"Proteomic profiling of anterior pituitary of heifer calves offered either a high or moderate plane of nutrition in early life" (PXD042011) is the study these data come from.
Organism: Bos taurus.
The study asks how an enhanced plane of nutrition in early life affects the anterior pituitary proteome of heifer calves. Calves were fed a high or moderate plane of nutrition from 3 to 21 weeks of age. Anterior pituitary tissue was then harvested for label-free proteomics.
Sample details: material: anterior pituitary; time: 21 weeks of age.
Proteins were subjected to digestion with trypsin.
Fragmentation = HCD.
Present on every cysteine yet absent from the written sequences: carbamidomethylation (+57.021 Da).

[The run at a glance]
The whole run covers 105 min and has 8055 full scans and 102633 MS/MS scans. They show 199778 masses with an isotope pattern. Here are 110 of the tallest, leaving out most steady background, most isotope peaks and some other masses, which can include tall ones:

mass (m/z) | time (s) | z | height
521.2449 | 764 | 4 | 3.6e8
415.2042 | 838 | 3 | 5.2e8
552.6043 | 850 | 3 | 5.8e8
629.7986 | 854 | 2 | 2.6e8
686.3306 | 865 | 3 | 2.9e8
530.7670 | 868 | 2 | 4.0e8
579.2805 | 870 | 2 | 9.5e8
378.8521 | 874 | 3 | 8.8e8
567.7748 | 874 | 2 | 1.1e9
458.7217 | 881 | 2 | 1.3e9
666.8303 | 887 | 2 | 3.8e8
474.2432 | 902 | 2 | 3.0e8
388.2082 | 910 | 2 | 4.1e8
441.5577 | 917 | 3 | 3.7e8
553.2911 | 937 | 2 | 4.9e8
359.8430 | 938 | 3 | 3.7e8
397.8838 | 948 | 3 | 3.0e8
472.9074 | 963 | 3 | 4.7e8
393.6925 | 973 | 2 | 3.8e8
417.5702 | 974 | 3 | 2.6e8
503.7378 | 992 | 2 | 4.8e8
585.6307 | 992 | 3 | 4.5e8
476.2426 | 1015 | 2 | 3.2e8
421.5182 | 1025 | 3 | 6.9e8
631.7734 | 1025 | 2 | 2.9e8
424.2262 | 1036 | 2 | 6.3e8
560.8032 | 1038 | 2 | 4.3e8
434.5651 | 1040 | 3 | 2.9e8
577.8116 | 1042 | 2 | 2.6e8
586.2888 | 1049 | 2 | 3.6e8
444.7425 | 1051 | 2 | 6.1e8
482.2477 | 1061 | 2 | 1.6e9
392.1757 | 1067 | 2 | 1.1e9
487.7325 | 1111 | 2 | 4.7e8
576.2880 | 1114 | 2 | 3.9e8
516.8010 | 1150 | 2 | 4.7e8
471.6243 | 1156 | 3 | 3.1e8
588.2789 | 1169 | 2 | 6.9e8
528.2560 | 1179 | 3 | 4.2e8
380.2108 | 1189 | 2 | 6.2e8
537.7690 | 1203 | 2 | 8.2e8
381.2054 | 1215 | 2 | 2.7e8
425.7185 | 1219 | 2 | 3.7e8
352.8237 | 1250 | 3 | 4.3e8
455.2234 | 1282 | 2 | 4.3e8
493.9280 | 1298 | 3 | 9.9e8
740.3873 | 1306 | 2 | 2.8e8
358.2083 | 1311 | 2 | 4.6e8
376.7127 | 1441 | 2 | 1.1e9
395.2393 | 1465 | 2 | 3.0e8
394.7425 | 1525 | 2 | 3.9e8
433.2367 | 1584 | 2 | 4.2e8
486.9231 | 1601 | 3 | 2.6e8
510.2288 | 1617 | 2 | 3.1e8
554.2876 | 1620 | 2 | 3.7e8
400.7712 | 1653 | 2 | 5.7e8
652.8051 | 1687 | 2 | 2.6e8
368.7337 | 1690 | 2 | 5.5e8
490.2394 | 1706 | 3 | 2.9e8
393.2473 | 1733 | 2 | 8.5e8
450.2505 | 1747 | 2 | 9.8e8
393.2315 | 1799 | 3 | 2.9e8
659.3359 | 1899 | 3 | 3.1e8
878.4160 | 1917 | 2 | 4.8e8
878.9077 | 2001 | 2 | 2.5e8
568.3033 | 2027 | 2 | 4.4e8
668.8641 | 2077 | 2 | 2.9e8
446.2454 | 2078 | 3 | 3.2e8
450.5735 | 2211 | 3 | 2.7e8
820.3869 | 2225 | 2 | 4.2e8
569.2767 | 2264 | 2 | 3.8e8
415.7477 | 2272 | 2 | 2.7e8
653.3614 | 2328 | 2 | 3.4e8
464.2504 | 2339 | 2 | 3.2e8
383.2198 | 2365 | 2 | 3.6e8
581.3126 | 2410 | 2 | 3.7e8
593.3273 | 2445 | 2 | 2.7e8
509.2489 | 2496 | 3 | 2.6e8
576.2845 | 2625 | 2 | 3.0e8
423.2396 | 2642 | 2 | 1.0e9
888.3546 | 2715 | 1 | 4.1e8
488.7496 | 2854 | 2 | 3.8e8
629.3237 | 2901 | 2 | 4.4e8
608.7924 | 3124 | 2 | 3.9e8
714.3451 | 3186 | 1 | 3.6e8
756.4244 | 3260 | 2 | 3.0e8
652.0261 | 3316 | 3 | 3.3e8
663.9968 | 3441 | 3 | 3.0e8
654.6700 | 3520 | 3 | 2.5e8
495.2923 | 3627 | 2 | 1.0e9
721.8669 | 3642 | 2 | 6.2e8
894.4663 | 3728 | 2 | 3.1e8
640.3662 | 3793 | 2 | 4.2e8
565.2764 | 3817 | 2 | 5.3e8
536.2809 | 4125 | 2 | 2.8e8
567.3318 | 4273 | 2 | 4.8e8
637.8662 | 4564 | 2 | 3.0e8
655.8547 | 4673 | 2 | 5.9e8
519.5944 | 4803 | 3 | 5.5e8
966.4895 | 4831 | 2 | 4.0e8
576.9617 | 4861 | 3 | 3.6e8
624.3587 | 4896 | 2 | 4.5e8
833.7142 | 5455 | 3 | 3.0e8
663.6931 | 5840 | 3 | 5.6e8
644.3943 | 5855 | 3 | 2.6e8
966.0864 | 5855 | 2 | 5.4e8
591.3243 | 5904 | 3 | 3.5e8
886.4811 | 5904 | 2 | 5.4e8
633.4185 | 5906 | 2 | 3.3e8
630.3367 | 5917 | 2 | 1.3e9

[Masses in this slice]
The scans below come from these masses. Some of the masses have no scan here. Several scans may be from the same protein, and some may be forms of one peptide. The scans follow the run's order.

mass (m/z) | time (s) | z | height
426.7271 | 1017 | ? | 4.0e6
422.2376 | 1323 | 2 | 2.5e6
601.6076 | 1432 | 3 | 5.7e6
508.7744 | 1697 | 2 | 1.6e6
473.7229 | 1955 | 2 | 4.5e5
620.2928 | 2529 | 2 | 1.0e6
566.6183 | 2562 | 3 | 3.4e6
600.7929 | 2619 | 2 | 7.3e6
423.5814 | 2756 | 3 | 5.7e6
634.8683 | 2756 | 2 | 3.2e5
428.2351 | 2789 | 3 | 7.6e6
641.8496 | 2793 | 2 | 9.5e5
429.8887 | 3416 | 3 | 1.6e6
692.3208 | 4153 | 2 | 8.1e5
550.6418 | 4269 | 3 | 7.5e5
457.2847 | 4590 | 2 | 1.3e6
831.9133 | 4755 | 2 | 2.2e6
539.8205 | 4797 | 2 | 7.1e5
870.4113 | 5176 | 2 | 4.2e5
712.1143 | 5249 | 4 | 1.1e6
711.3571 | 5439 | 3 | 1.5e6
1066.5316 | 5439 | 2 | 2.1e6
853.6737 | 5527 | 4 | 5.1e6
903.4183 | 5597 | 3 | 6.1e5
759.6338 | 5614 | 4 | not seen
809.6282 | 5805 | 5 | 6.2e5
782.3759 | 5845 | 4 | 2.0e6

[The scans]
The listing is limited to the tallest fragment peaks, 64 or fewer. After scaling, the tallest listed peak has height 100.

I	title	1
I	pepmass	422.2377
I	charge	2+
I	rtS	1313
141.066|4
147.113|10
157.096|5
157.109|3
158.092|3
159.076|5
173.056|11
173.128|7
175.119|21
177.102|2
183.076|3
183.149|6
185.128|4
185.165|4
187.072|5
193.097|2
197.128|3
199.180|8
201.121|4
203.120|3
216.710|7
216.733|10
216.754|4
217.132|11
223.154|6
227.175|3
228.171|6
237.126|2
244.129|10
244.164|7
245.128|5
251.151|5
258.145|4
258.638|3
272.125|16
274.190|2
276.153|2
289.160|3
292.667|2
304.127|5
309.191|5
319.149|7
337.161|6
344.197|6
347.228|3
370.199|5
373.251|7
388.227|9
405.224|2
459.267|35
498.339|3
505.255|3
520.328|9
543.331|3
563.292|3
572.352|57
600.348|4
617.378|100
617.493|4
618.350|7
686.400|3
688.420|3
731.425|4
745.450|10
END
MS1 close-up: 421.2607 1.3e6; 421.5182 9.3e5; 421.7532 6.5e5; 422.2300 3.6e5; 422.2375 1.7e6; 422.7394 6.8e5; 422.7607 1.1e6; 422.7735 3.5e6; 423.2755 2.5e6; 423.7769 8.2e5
Identified fragments:
175.12,y1
289.16,y2
388.23,y3
459.27,y4
572.35,y5
173.06,b2
272.13,b3
157.11,y1-H2O
158.09,y1-NH3
244.13,a3
ID: DGVIAVNR (secure, 99%)
Protein: Nidogen-2 (NID2, A7E306)

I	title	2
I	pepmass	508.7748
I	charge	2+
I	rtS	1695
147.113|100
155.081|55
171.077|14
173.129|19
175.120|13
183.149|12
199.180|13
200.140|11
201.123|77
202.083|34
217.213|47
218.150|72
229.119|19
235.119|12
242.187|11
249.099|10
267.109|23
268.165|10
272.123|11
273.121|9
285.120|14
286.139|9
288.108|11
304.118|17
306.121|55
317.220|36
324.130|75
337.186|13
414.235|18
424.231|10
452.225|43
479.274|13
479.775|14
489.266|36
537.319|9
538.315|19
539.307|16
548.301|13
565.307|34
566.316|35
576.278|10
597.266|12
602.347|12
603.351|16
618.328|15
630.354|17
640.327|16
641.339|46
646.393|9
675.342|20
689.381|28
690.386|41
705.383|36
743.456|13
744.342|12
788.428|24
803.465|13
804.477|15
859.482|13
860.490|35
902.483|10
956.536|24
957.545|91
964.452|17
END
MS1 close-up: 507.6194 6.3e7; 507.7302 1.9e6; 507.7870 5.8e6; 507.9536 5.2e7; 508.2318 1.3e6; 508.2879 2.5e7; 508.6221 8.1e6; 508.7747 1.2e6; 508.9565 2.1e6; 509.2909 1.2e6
Identified fragments:
147.11,y1
576.28,y4
675.34,y5
788.43,y6
229.12,b2
201.12,a2
ID: DILVEHYK (probable, 95%)
Protein: 5'-nucleotidase domain containing 2 (NT5DC2, A0AAA9TTU7)

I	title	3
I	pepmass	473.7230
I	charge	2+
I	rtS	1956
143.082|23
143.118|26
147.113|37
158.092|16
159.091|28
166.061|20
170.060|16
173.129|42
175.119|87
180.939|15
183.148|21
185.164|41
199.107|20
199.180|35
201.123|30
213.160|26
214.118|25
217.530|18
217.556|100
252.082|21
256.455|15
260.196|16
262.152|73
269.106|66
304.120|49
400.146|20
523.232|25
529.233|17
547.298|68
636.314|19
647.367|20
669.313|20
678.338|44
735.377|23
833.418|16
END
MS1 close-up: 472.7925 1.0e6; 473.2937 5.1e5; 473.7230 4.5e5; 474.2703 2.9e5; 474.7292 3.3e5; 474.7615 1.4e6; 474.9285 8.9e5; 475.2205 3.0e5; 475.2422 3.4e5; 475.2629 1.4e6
Identified fragments:
175.12,y1
547.30,y4
678.34,y5
269.11,b2
400.15,b3
158.09,y1-NH3
ID: MHMPFQR (probable, 85%)
Protein: Galectin-9 (LGALS9, Q3MHZ8)

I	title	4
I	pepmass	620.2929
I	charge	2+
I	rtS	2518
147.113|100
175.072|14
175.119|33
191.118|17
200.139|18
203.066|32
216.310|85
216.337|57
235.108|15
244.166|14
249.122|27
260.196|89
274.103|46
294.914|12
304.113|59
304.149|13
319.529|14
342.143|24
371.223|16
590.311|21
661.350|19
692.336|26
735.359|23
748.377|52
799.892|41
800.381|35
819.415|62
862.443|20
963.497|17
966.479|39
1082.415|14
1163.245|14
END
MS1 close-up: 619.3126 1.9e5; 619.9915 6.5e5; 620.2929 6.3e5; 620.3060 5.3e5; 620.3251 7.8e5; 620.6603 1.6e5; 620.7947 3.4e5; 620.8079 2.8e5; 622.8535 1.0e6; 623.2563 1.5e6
Identified fragments:
175.12,y1
590.31,y5
661.35,y6
748.38,y7
819.42,y8
966.48,y9
203.07,b2
274.10,b3
175.07,a2
ID: SDAFASACALAR (secure, 99%)
Protein: Probable aminopeptidase NPEPL1 (NPEPL1, A0AAF6DME4)

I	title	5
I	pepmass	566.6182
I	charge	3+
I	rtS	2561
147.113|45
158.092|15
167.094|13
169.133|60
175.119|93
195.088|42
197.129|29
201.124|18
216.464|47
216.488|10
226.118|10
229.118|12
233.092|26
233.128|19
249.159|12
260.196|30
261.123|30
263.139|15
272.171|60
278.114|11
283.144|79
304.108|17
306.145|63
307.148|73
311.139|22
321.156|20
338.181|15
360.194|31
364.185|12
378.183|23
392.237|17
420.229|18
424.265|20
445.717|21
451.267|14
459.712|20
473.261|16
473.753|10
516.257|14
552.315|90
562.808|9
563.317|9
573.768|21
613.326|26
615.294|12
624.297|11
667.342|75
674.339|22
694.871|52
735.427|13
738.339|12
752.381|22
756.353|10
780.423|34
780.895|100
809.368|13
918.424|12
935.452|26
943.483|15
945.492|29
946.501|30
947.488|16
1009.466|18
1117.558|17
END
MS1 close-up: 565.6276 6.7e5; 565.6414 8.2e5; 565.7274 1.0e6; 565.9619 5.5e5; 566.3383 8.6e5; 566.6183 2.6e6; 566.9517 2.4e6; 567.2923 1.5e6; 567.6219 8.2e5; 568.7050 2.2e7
Identified fragments:
175.12,y1
338.18,y2
451.27,y3
552.32,y4
667.34,y5
780.42,y6
943.48,y7
752.38,y11++
780.90,y12++
195.09,b2
378.18,b6++
918.42,b7
459.71,b7++
516.26,b8++
573.77,b9++
624.30,b10++
158.09,y1-NH3
321.16,y2-NH3
738.34,b6-NH3
615.29,b10-H2O++
167.09,a2
ID: HGFRQEYLDTLYR (secure, 99%)
Protein: Eukaryotic translation initiation factor 3 subunit E (EIF3E, Q3T102)

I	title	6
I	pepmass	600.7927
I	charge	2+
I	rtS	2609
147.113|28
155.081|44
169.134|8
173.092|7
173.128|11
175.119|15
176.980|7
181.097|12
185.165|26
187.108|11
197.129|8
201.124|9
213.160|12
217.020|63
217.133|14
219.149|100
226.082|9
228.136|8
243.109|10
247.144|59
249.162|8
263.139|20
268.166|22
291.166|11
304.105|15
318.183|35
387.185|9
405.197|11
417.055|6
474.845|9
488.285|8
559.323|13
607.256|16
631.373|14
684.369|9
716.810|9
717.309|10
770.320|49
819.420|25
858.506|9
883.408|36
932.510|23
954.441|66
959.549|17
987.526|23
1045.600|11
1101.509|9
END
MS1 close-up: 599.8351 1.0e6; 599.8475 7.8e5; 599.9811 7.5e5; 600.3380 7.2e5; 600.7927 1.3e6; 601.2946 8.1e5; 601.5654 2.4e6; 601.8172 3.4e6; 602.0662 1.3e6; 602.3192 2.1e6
Identified fragments:
147.11,y1
405.20,y3
607.26,y5
770.32,y6
883.41,y7
954.44,y8
1101.51,y9
247.14,b2
318.18,b3
387.19,y3-H2O
219.15,a2
ID: VFALYSDEEK (secure, 99%)
Protein: Nidogen-2 (NID2, A7E306)
Likely also present: NQTNLLNLSGK, charge 2, m/z 601.33; its peaks: b2 243.11, y3 291.17, y6 631.37, b6 684.37, y8 858.51, y9 959.55

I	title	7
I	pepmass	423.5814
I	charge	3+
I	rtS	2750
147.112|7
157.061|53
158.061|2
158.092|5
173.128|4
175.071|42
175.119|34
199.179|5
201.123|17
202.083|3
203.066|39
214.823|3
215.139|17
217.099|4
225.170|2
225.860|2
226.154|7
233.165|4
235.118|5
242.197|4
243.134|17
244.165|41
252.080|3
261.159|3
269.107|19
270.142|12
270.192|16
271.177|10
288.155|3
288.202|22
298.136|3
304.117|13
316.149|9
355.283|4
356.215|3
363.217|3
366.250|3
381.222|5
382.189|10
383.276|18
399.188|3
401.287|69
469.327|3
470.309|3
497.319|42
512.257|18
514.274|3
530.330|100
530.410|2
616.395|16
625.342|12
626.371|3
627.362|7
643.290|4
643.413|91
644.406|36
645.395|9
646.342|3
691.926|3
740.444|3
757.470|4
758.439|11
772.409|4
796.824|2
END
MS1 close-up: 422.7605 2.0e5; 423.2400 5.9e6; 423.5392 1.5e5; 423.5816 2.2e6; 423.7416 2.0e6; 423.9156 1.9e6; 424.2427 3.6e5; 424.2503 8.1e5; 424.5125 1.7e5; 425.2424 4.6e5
Identified fragments:
147.11,y1
244.17,y2
381.22,y3
512.26,y4
625.34,y5
772.41,y6
270.19,b2
383.28,b3
497.32,b4
757.47,b6
226.15,y2-H2O
366.25,b3-NH3
626.37,b5-H2O
627.36,b5-NH3
740.44,b6-NH3
242.20,a2
355.28,a3
382.19,internal LMH
ID: RILNFLMHPK (secure, 99%)
Protein: Protein DEK (DEK, A0AAA9TCH1)

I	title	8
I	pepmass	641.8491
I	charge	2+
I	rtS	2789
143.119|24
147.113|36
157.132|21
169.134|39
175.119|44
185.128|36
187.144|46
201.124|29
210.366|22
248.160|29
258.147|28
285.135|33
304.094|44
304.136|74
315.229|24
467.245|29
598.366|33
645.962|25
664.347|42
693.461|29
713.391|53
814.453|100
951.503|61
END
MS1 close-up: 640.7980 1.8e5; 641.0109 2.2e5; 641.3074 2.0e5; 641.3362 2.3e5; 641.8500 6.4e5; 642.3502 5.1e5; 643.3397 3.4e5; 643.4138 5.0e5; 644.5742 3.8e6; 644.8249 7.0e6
Identified fragments:
175.12,y1
598.37,y5
713.39,y6
951.50,y8
185.13,b2
467.25,y8-H2O++
157.13,a2
285.14,internal FH
ID: ALFHTDLVNPR (secure, 99%)
Protein: Nidogen-2 (NID2, A7E306)

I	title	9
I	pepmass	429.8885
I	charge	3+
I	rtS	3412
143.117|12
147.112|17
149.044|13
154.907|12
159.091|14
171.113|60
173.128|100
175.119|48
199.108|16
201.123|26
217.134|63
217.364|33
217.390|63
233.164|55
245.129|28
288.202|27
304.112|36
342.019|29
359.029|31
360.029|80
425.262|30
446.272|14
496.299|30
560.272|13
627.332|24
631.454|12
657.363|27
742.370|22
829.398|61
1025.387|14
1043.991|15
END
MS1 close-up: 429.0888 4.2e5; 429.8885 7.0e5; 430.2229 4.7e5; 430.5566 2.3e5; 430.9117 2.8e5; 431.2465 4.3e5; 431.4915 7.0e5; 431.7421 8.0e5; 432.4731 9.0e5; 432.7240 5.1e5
Identified fragments:
175.12,y1
288.20,y2
425.26,y3
496.30,y4
627.33,y5
742.37,y6
829.40,y7
199.11,b2
171.11,a2
560.27,internal PFLSD
ID: TPFLSDMAHIR (secure, 99%)
Protein: 5'-nucleotidase domain containing 2 (NT5DC2, A0AAA9TTU7)

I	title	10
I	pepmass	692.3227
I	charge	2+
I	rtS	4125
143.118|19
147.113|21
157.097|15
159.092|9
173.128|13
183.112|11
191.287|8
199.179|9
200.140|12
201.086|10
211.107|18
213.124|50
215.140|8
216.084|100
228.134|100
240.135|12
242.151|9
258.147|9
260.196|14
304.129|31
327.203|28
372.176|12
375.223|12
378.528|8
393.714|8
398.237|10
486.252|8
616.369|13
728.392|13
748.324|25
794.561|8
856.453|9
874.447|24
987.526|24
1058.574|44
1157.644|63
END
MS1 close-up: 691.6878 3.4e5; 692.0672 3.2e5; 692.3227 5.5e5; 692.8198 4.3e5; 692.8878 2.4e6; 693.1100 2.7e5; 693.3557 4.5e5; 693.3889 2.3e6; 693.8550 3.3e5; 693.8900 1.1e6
Identified fragments: no assignments
ID: unassigned
Some peaks fit a peptide that may have been co-isolated: VQVALEELQDLK, charge 2, m/z 692.89; its peaks: y1 147.11, b2 228.13, y2 260.20, b3 327.20, y3 375.22, b4 398.24, y5 616.37, y7 874.45, y9 1058.57, y10 1157.64

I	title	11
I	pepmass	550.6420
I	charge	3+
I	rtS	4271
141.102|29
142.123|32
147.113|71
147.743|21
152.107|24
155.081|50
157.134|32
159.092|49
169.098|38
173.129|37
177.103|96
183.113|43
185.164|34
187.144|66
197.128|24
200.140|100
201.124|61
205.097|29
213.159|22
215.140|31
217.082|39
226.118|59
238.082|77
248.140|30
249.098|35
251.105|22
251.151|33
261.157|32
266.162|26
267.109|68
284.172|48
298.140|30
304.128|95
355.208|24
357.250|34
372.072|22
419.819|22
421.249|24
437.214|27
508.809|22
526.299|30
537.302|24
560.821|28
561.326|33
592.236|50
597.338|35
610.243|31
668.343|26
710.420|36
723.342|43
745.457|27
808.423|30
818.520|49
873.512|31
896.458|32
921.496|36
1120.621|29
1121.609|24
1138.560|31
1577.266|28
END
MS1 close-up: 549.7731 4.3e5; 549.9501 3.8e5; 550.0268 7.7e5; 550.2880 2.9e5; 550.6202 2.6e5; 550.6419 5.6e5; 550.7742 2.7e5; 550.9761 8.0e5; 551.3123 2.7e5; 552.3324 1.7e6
Identified fragments:
147.11,y1
284.17,y2
526.30,y4
597.34,y5
710.42,y6
1120.62,y10
560.82,y10++
215.14,b2
266.16,y2-H2O
197.13,b2-H2O
187.14,a2
561.33,y10++ isotope
ID: LTVDTPAEILALEHK (secure, 99%)
Protein: Threonine synthase-like 2 (THNSL2, A0AAA9S0R8)
Likely also present: GFDLMYIGGK, charge 2, m/z 550.78; its peaks: b2 205.10, y3 261.16, y5 537.30, y6 668.34, y8 896.46

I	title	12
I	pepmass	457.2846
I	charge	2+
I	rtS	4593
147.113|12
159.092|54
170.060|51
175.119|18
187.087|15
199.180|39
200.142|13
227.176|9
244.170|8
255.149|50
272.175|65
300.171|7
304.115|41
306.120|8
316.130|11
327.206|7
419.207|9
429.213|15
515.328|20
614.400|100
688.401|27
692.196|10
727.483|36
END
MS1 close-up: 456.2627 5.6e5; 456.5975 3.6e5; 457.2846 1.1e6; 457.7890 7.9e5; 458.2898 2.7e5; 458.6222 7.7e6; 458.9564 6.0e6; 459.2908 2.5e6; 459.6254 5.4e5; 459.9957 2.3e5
Identified fragments:
175.12,y1
515.33,y4
614.40,y5
727.48,y6
300.17,b2
272.18,a2
199.18,internal LI-CO
227.18,internal LI
327.21,internal IVN
159.09,Imm-W
ID: WIVNLIR (probable, 85%)
Protein: Eukaryotic translation initiation factor 3 subunit E (EIF3E, Q3T102)

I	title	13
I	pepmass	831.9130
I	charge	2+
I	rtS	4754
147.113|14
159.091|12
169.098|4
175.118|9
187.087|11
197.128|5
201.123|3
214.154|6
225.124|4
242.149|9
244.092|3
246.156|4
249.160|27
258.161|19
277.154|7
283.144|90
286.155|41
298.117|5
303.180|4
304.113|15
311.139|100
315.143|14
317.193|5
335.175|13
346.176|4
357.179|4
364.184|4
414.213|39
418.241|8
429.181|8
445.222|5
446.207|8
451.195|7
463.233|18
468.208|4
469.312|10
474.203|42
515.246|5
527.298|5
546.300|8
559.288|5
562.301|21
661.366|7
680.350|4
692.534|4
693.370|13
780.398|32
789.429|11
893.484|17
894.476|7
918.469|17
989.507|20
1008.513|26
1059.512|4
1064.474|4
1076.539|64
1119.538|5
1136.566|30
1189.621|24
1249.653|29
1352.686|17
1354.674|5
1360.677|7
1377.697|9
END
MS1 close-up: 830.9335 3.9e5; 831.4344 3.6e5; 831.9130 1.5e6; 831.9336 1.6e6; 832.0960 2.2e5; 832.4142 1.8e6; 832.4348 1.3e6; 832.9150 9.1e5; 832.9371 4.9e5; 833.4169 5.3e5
Identified fragments:
147.11,y1
335.18,y3
463.23,y4
562.30,y5
661.37,y6
789.43,y7
918.47,y8
989.51,y9
1076.54,y10
1189.62,y11
1352.69,y12
311.14,b2
474.20,b3
445.22,y4-H2O
1059.51,y10-NH3
283.14,a2
446.21,a3
201.12,internal IS
249.16,internal YI-CO
277.15,internal YI
346.18,internal YIS-H2O
357.18,internal EQV
364.18,internal YIS
ID: YFYISAEQVVQGMK (secure, 99%)
Protein: Thioredoxin domain-containing protein 12 (TXNDC12, Q5E936)

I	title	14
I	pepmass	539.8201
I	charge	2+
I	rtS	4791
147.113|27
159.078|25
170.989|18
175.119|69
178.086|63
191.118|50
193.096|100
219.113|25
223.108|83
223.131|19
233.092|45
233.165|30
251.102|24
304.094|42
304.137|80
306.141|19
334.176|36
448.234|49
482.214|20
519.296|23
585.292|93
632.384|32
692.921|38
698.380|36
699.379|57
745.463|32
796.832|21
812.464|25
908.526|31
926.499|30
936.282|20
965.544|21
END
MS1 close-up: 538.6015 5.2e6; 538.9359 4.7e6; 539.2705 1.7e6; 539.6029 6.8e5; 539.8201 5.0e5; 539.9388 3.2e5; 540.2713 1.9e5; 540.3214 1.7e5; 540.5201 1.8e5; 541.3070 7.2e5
Identified fragments:
147.11,y1
519.30,y4
632.38,y5
745.46,y6
908.53,y7
965.54,y8
334.18,b3
ID: LGYLIQMLK (secure, 99%)
Protein: Ectonucleotide pyrophosphatase/phosphodiesterase family member 5 (ENPP5, F1N5W4)

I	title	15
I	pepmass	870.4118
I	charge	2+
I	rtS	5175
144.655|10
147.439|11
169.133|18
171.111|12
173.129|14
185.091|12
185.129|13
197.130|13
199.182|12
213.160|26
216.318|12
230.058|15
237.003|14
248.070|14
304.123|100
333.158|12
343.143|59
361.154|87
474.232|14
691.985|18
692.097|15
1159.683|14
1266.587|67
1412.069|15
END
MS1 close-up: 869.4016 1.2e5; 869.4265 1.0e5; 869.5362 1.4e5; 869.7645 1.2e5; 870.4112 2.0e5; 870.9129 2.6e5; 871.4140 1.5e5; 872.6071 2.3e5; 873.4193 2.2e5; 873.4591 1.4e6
Identified fragments:
1266.59,y11
248.07,b2
361.15,b3
474.23,b4
230.06,b2-H2O
343.14,b3-H2O
333.16,a3
171.11,internal IG
ID: CSLLPQDMMSYIGPK (uncertain, 60%)
Protein: GPI-anchor transamidase component PIGS (PIGS, Q3SZL5), if the peptide is right

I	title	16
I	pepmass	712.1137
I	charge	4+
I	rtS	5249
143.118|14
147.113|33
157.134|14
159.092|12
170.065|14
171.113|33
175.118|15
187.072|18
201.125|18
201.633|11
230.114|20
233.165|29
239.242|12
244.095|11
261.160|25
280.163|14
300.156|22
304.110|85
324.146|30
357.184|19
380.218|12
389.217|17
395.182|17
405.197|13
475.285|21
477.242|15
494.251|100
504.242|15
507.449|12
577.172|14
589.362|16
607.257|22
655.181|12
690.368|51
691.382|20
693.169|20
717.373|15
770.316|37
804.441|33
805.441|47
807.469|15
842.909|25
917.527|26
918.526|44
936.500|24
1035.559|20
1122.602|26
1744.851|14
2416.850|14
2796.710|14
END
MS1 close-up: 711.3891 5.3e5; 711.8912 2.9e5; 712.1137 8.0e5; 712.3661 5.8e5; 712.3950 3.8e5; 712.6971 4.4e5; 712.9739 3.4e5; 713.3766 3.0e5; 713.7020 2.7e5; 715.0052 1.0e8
Identified fragments:
147.11,y1
405.20,y3
607.26,y5
770.32,y6
842.91,y14++
324.15,b2
395.18,b3
494.25,b4
690.37,b6
159.09,Imm-W
ID: HWAVPVTQQLNVDRVFALYSDEEK at M+1 (probable, 90%)
Protein: Nidogen-2 (NID2, A7E306)

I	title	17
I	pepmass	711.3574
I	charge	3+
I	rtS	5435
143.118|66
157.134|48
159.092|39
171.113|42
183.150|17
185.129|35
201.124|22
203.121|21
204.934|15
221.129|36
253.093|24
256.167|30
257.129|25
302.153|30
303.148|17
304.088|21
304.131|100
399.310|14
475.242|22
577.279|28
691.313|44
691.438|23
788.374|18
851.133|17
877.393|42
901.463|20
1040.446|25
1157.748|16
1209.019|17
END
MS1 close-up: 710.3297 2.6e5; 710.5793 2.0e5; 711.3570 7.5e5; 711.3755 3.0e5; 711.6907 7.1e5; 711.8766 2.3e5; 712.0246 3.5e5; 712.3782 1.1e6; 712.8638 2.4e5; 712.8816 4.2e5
Identified fragments:
475.24,y3
691.31,y5
877.39,y6
1040.45,y7
577.28,y8++
185.13,b2
256.17,b3
157.13,a2
159.09,Imm-W
ID: AIAVDPIQGNLYWTDWNR (probable, 90%)
Protein: Nidogen-2 (NID2, A7E306)

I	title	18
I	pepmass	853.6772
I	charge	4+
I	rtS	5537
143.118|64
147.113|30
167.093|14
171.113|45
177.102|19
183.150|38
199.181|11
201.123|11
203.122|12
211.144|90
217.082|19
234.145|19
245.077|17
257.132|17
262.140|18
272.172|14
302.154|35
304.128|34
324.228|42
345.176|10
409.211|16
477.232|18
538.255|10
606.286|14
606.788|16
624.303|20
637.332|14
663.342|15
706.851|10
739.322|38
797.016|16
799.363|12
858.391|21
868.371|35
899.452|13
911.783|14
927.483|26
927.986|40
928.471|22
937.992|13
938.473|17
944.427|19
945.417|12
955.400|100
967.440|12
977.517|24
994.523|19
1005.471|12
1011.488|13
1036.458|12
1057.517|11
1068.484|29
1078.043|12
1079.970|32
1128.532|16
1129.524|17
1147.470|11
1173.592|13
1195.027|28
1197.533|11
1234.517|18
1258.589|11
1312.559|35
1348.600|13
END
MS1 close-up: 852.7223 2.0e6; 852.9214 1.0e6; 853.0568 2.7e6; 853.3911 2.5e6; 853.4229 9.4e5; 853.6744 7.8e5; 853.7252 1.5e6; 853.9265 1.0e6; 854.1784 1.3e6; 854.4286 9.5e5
Identified fragments:
147.11,y1
927.48,y17++
217.08,b2
538.26,b5
637.33,b6
944.43,b8
1057.52,b9
1128.53,b10
799.36,b15-NH3++
927.99,y17++ isotope
ID: DTLHAVFCLAENSVGPNATRPDDIHLLYSGK at M+1 (uncertain, 55%); or DTLHAVFCLAENSVGPN[+0.9840]ATRPDDIHLLYSGK (outside chance, 30%)
Protein: Probable aminopeptidase NPEPL1 (NPEPL1, A0AAF6DME4)

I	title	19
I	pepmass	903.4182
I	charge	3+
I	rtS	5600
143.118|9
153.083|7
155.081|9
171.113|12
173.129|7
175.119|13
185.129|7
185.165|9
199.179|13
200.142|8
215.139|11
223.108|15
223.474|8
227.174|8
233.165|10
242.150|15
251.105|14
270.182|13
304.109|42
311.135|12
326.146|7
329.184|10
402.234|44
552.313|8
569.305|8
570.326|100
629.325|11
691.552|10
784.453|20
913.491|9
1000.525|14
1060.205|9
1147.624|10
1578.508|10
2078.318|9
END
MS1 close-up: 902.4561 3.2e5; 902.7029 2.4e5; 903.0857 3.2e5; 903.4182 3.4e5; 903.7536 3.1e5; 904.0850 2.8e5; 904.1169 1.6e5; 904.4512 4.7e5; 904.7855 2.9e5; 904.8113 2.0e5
Identified fragments: no assignments
ID: none found

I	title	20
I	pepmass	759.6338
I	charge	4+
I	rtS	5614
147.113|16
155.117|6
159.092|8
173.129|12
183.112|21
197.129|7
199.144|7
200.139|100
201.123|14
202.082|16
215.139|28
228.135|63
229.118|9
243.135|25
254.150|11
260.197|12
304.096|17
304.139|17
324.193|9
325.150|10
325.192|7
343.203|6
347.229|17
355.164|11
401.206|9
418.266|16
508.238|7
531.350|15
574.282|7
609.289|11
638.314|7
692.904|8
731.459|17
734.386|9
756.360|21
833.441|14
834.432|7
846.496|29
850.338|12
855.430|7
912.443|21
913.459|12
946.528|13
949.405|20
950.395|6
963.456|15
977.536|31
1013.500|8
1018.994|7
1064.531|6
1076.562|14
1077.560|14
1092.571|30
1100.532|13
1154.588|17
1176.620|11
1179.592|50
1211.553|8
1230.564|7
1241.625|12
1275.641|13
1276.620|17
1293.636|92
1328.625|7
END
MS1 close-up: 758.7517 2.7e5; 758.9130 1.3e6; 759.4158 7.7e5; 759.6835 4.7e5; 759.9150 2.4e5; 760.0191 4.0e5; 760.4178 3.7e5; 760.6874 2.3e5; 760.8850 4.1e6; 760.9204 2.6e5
Identified fragments:
574.28,y4
1154.59,y10
1241.63,y11
1092.57,y20++
401.21,b4
1211.55,b12
254.15,b3-H2O
963.46,b10-H2O
ID: ASLEPGAEPEMVVNSGLISPEGLAIDHFR (uncertain, 60%)
Protein: Nidogen-2 (NID2, A7E306), if the peptide is right

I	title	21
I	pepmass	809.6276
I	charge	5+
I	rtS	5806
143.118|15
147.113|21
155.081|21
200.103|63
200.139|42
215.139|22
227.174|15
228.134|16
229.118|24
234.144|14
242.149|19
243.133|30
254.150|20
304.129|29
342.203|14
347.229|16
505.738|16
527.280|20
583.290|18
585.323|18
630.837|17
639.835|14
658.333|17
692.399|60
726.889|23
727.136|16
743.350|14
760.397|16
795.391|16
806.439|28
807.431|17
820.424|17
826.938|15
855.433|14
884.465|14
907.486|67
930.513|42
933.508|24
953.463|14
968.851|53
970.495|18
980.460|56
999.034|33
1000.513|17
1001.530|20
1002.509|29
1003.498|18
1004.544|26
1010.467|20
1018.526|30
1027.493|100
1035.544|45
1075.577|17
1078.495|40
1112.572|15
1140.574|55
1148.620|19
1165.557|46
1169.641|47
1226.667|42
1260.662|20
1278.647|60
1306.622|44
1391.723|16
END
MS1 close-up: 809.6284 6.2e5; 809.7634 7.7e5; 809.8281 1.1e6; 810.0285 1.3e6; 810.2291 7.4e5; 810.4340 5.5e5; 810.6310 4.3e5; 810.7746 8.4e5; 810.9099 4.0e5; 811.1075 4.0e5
Identified fragments:
147.11,y1
234.14,y2
347.23,y3
826.94,y16++
999.03,y20++
884.47,y25+++
968.85,y28+++
228.13,b2
743.35,b6
1027.49,b9
1140.57,b10
1010.47,b9-NH3
505.74,b9-NH3++
200.14,a2
254.15,internal PGV
658.33,internal PGVWAF
ID: NLYQHSNLGIPGVWAFHIGSISPLDNVRPATIGGDLSK (probable, 90%)
Protein: a variant or close relative of Nidogen-2 (NID2, A7E306)
Likely also present: LEAYQHLFYLLQTNPTYLAK, charge 3, m/z 809.43; its peaks: b2 243.13, y6 692.40, y7 806.44, b7 855.43, y8 907.49, y9 1035.54, y10 1148.62, b10 1278.65, b11 1391.72

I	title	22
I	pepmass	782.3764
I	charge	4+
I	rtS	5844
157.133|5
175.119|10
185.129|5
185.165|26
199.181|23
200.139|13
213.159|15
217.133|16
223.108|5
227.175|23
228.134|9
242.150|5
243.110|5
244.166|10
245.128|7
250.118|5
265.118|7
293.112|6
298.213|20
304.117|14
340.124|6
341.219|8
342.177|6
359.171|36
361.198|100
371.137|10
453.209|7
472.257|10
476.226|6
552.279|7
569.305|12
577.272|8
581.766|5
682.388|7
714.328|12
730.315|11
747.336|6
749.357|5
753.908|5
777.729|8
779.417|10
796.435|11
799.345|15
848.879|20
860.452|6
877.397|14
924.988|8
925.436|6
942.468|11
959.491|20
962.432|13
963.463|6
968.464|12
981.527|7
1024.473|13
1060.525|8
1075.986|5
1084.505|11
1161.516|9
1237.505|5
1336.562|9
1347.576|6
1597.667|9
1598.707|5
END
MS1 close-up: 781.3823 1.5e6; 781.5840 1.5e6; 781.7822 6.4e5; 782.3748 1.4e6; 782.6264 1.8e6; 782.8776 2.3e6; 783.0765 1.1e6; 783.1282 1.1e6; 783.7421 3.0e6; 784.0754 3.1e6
Identified fragments:
175.12,y1
361.20,y2
476.23,y3
577.27,y4
714.33,y5
877.40,y6
1024.47,y7
1161.52,y8
1347.58,y10
1597.67,y12
799.35,y12++
848.88,y13++
962.43,y15++
1084.51,y17++
213.16,b2
341.22,b3
569.31,b5
682.39,b6
796.44,b7
959.49,b8
1075.99,y17-NH3++
552.28,b5-NH3
942.47,b8-NH3
185.17,a2
200.14,internal NL-CO
217.13,internal PF-CO
228.13,internal NL
242.15,internal IQ
243.11,internal QN
245.13,internal PF
342.18,internal NNL
359.17,internal PFN
472.26,internal PFNI
ID: VIQNNLNYPFNIVSYADHFYHTDWR (secure, 99%)
Protein: Nidogen-2 (NID2, A7E306)

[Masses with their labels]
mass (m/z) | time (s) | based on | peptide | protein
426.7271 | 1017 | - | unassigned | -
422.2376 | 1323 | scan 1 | DGVIAVNR | NID2
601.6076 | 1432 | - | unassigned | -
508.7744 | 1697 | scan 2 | DILVEHYK | NT5DC2
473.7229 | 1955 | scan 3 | MHMPFQR | LGALS9
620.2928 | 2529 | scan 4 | SDAFASACALAR | NPEPL1
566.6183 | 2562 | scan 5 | HGFRQEYLDTLYR | EIF3E
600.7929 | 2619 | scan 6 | VFALYSDEEK | NID2
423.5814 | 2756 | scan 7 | RILNFLMHPK | DEK
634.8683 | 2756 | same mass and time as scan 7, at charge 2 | RILNFLMHPK | DEK
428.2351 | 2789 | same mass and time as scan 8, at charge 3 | ALFHTDLVNPR | NID2
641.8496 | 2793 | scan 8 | ALFHTDLVNPR | NID2
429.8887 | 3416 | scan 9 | TPFLSDMAHIR | NT5DC2
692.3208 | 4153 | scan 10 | unassigned | -
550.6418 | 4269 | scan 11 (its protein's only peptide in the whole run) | LTVDTPAEILALEHK | THNSL2 (rests on one peptide)
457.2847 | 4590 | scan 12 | WIVNLIR | EIF3E
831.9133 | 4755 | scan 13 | YFYISAEQVVQGMK | TXNDC12
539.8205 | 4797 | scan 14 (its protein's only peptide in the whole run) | LGYLIQMLK | ENPP5 (rests on one peptide)
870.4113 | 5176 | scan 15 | CSLLPQDMMSYIGPK (uncertain) | PIGS, if the peptide is right
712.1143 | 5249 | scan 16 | HWAVPVTQQLNVDRVFALYSDEEK at M+1 | NID2
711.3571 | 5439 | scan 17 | AIAVDPIQGNLYWTDWNR | NID2
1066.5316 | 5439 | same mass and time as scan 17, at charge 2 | AIAVDPIQGNLYWTDWNR | NID2
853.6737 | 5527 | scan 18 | DTLHAVFCLAENSVGPNATRPDDIHLLYSGK at M+1 (uncertain) | NPEPL1
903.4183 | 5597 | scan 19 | unassigned | -
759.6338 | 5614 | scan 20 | ASLEPGAEPEMVVNSGLISPEGLAIDHFR (uncertain) | NID2, if the peptide is right
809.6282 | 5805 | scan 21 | NLYQHSNLGIPGVWAFHIGSISPLDNVRPATIGGDLSK | a variant or close relative of NID2
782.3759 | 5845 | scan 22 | VIQNNLNYPFNIVSYADHFYHTDWR | NID2

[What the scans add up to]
- Scans 1, 6, 8, 16, 17, 21 and 22: 7 peptides of Nidogen-2 (NID2, A7E306) or of its close relatives. Scan 20 may belong here too.
- Scans 2 and 9: 2 peptides of 5'-nucleotidase domain containing 2 (NT5DC2, A0AAA9TTU7). These scans cover residues 133-140 and 523-533 of its 533 residues.
- Scans 4 and 18: 2 peptides of Probable aminopeptidase NPEPL1 (NPEPL1, A0AAF6DME4). These scans cover residues 118-129 and 304-334 of its 699 residues.
- Scans 5 and 12: 2 peptides of Eukaryotic translation initiation factor 3 subunit E (EIF3E, Q3T102). These scans cover residues 121-133 and 370-376 of its 445 residues.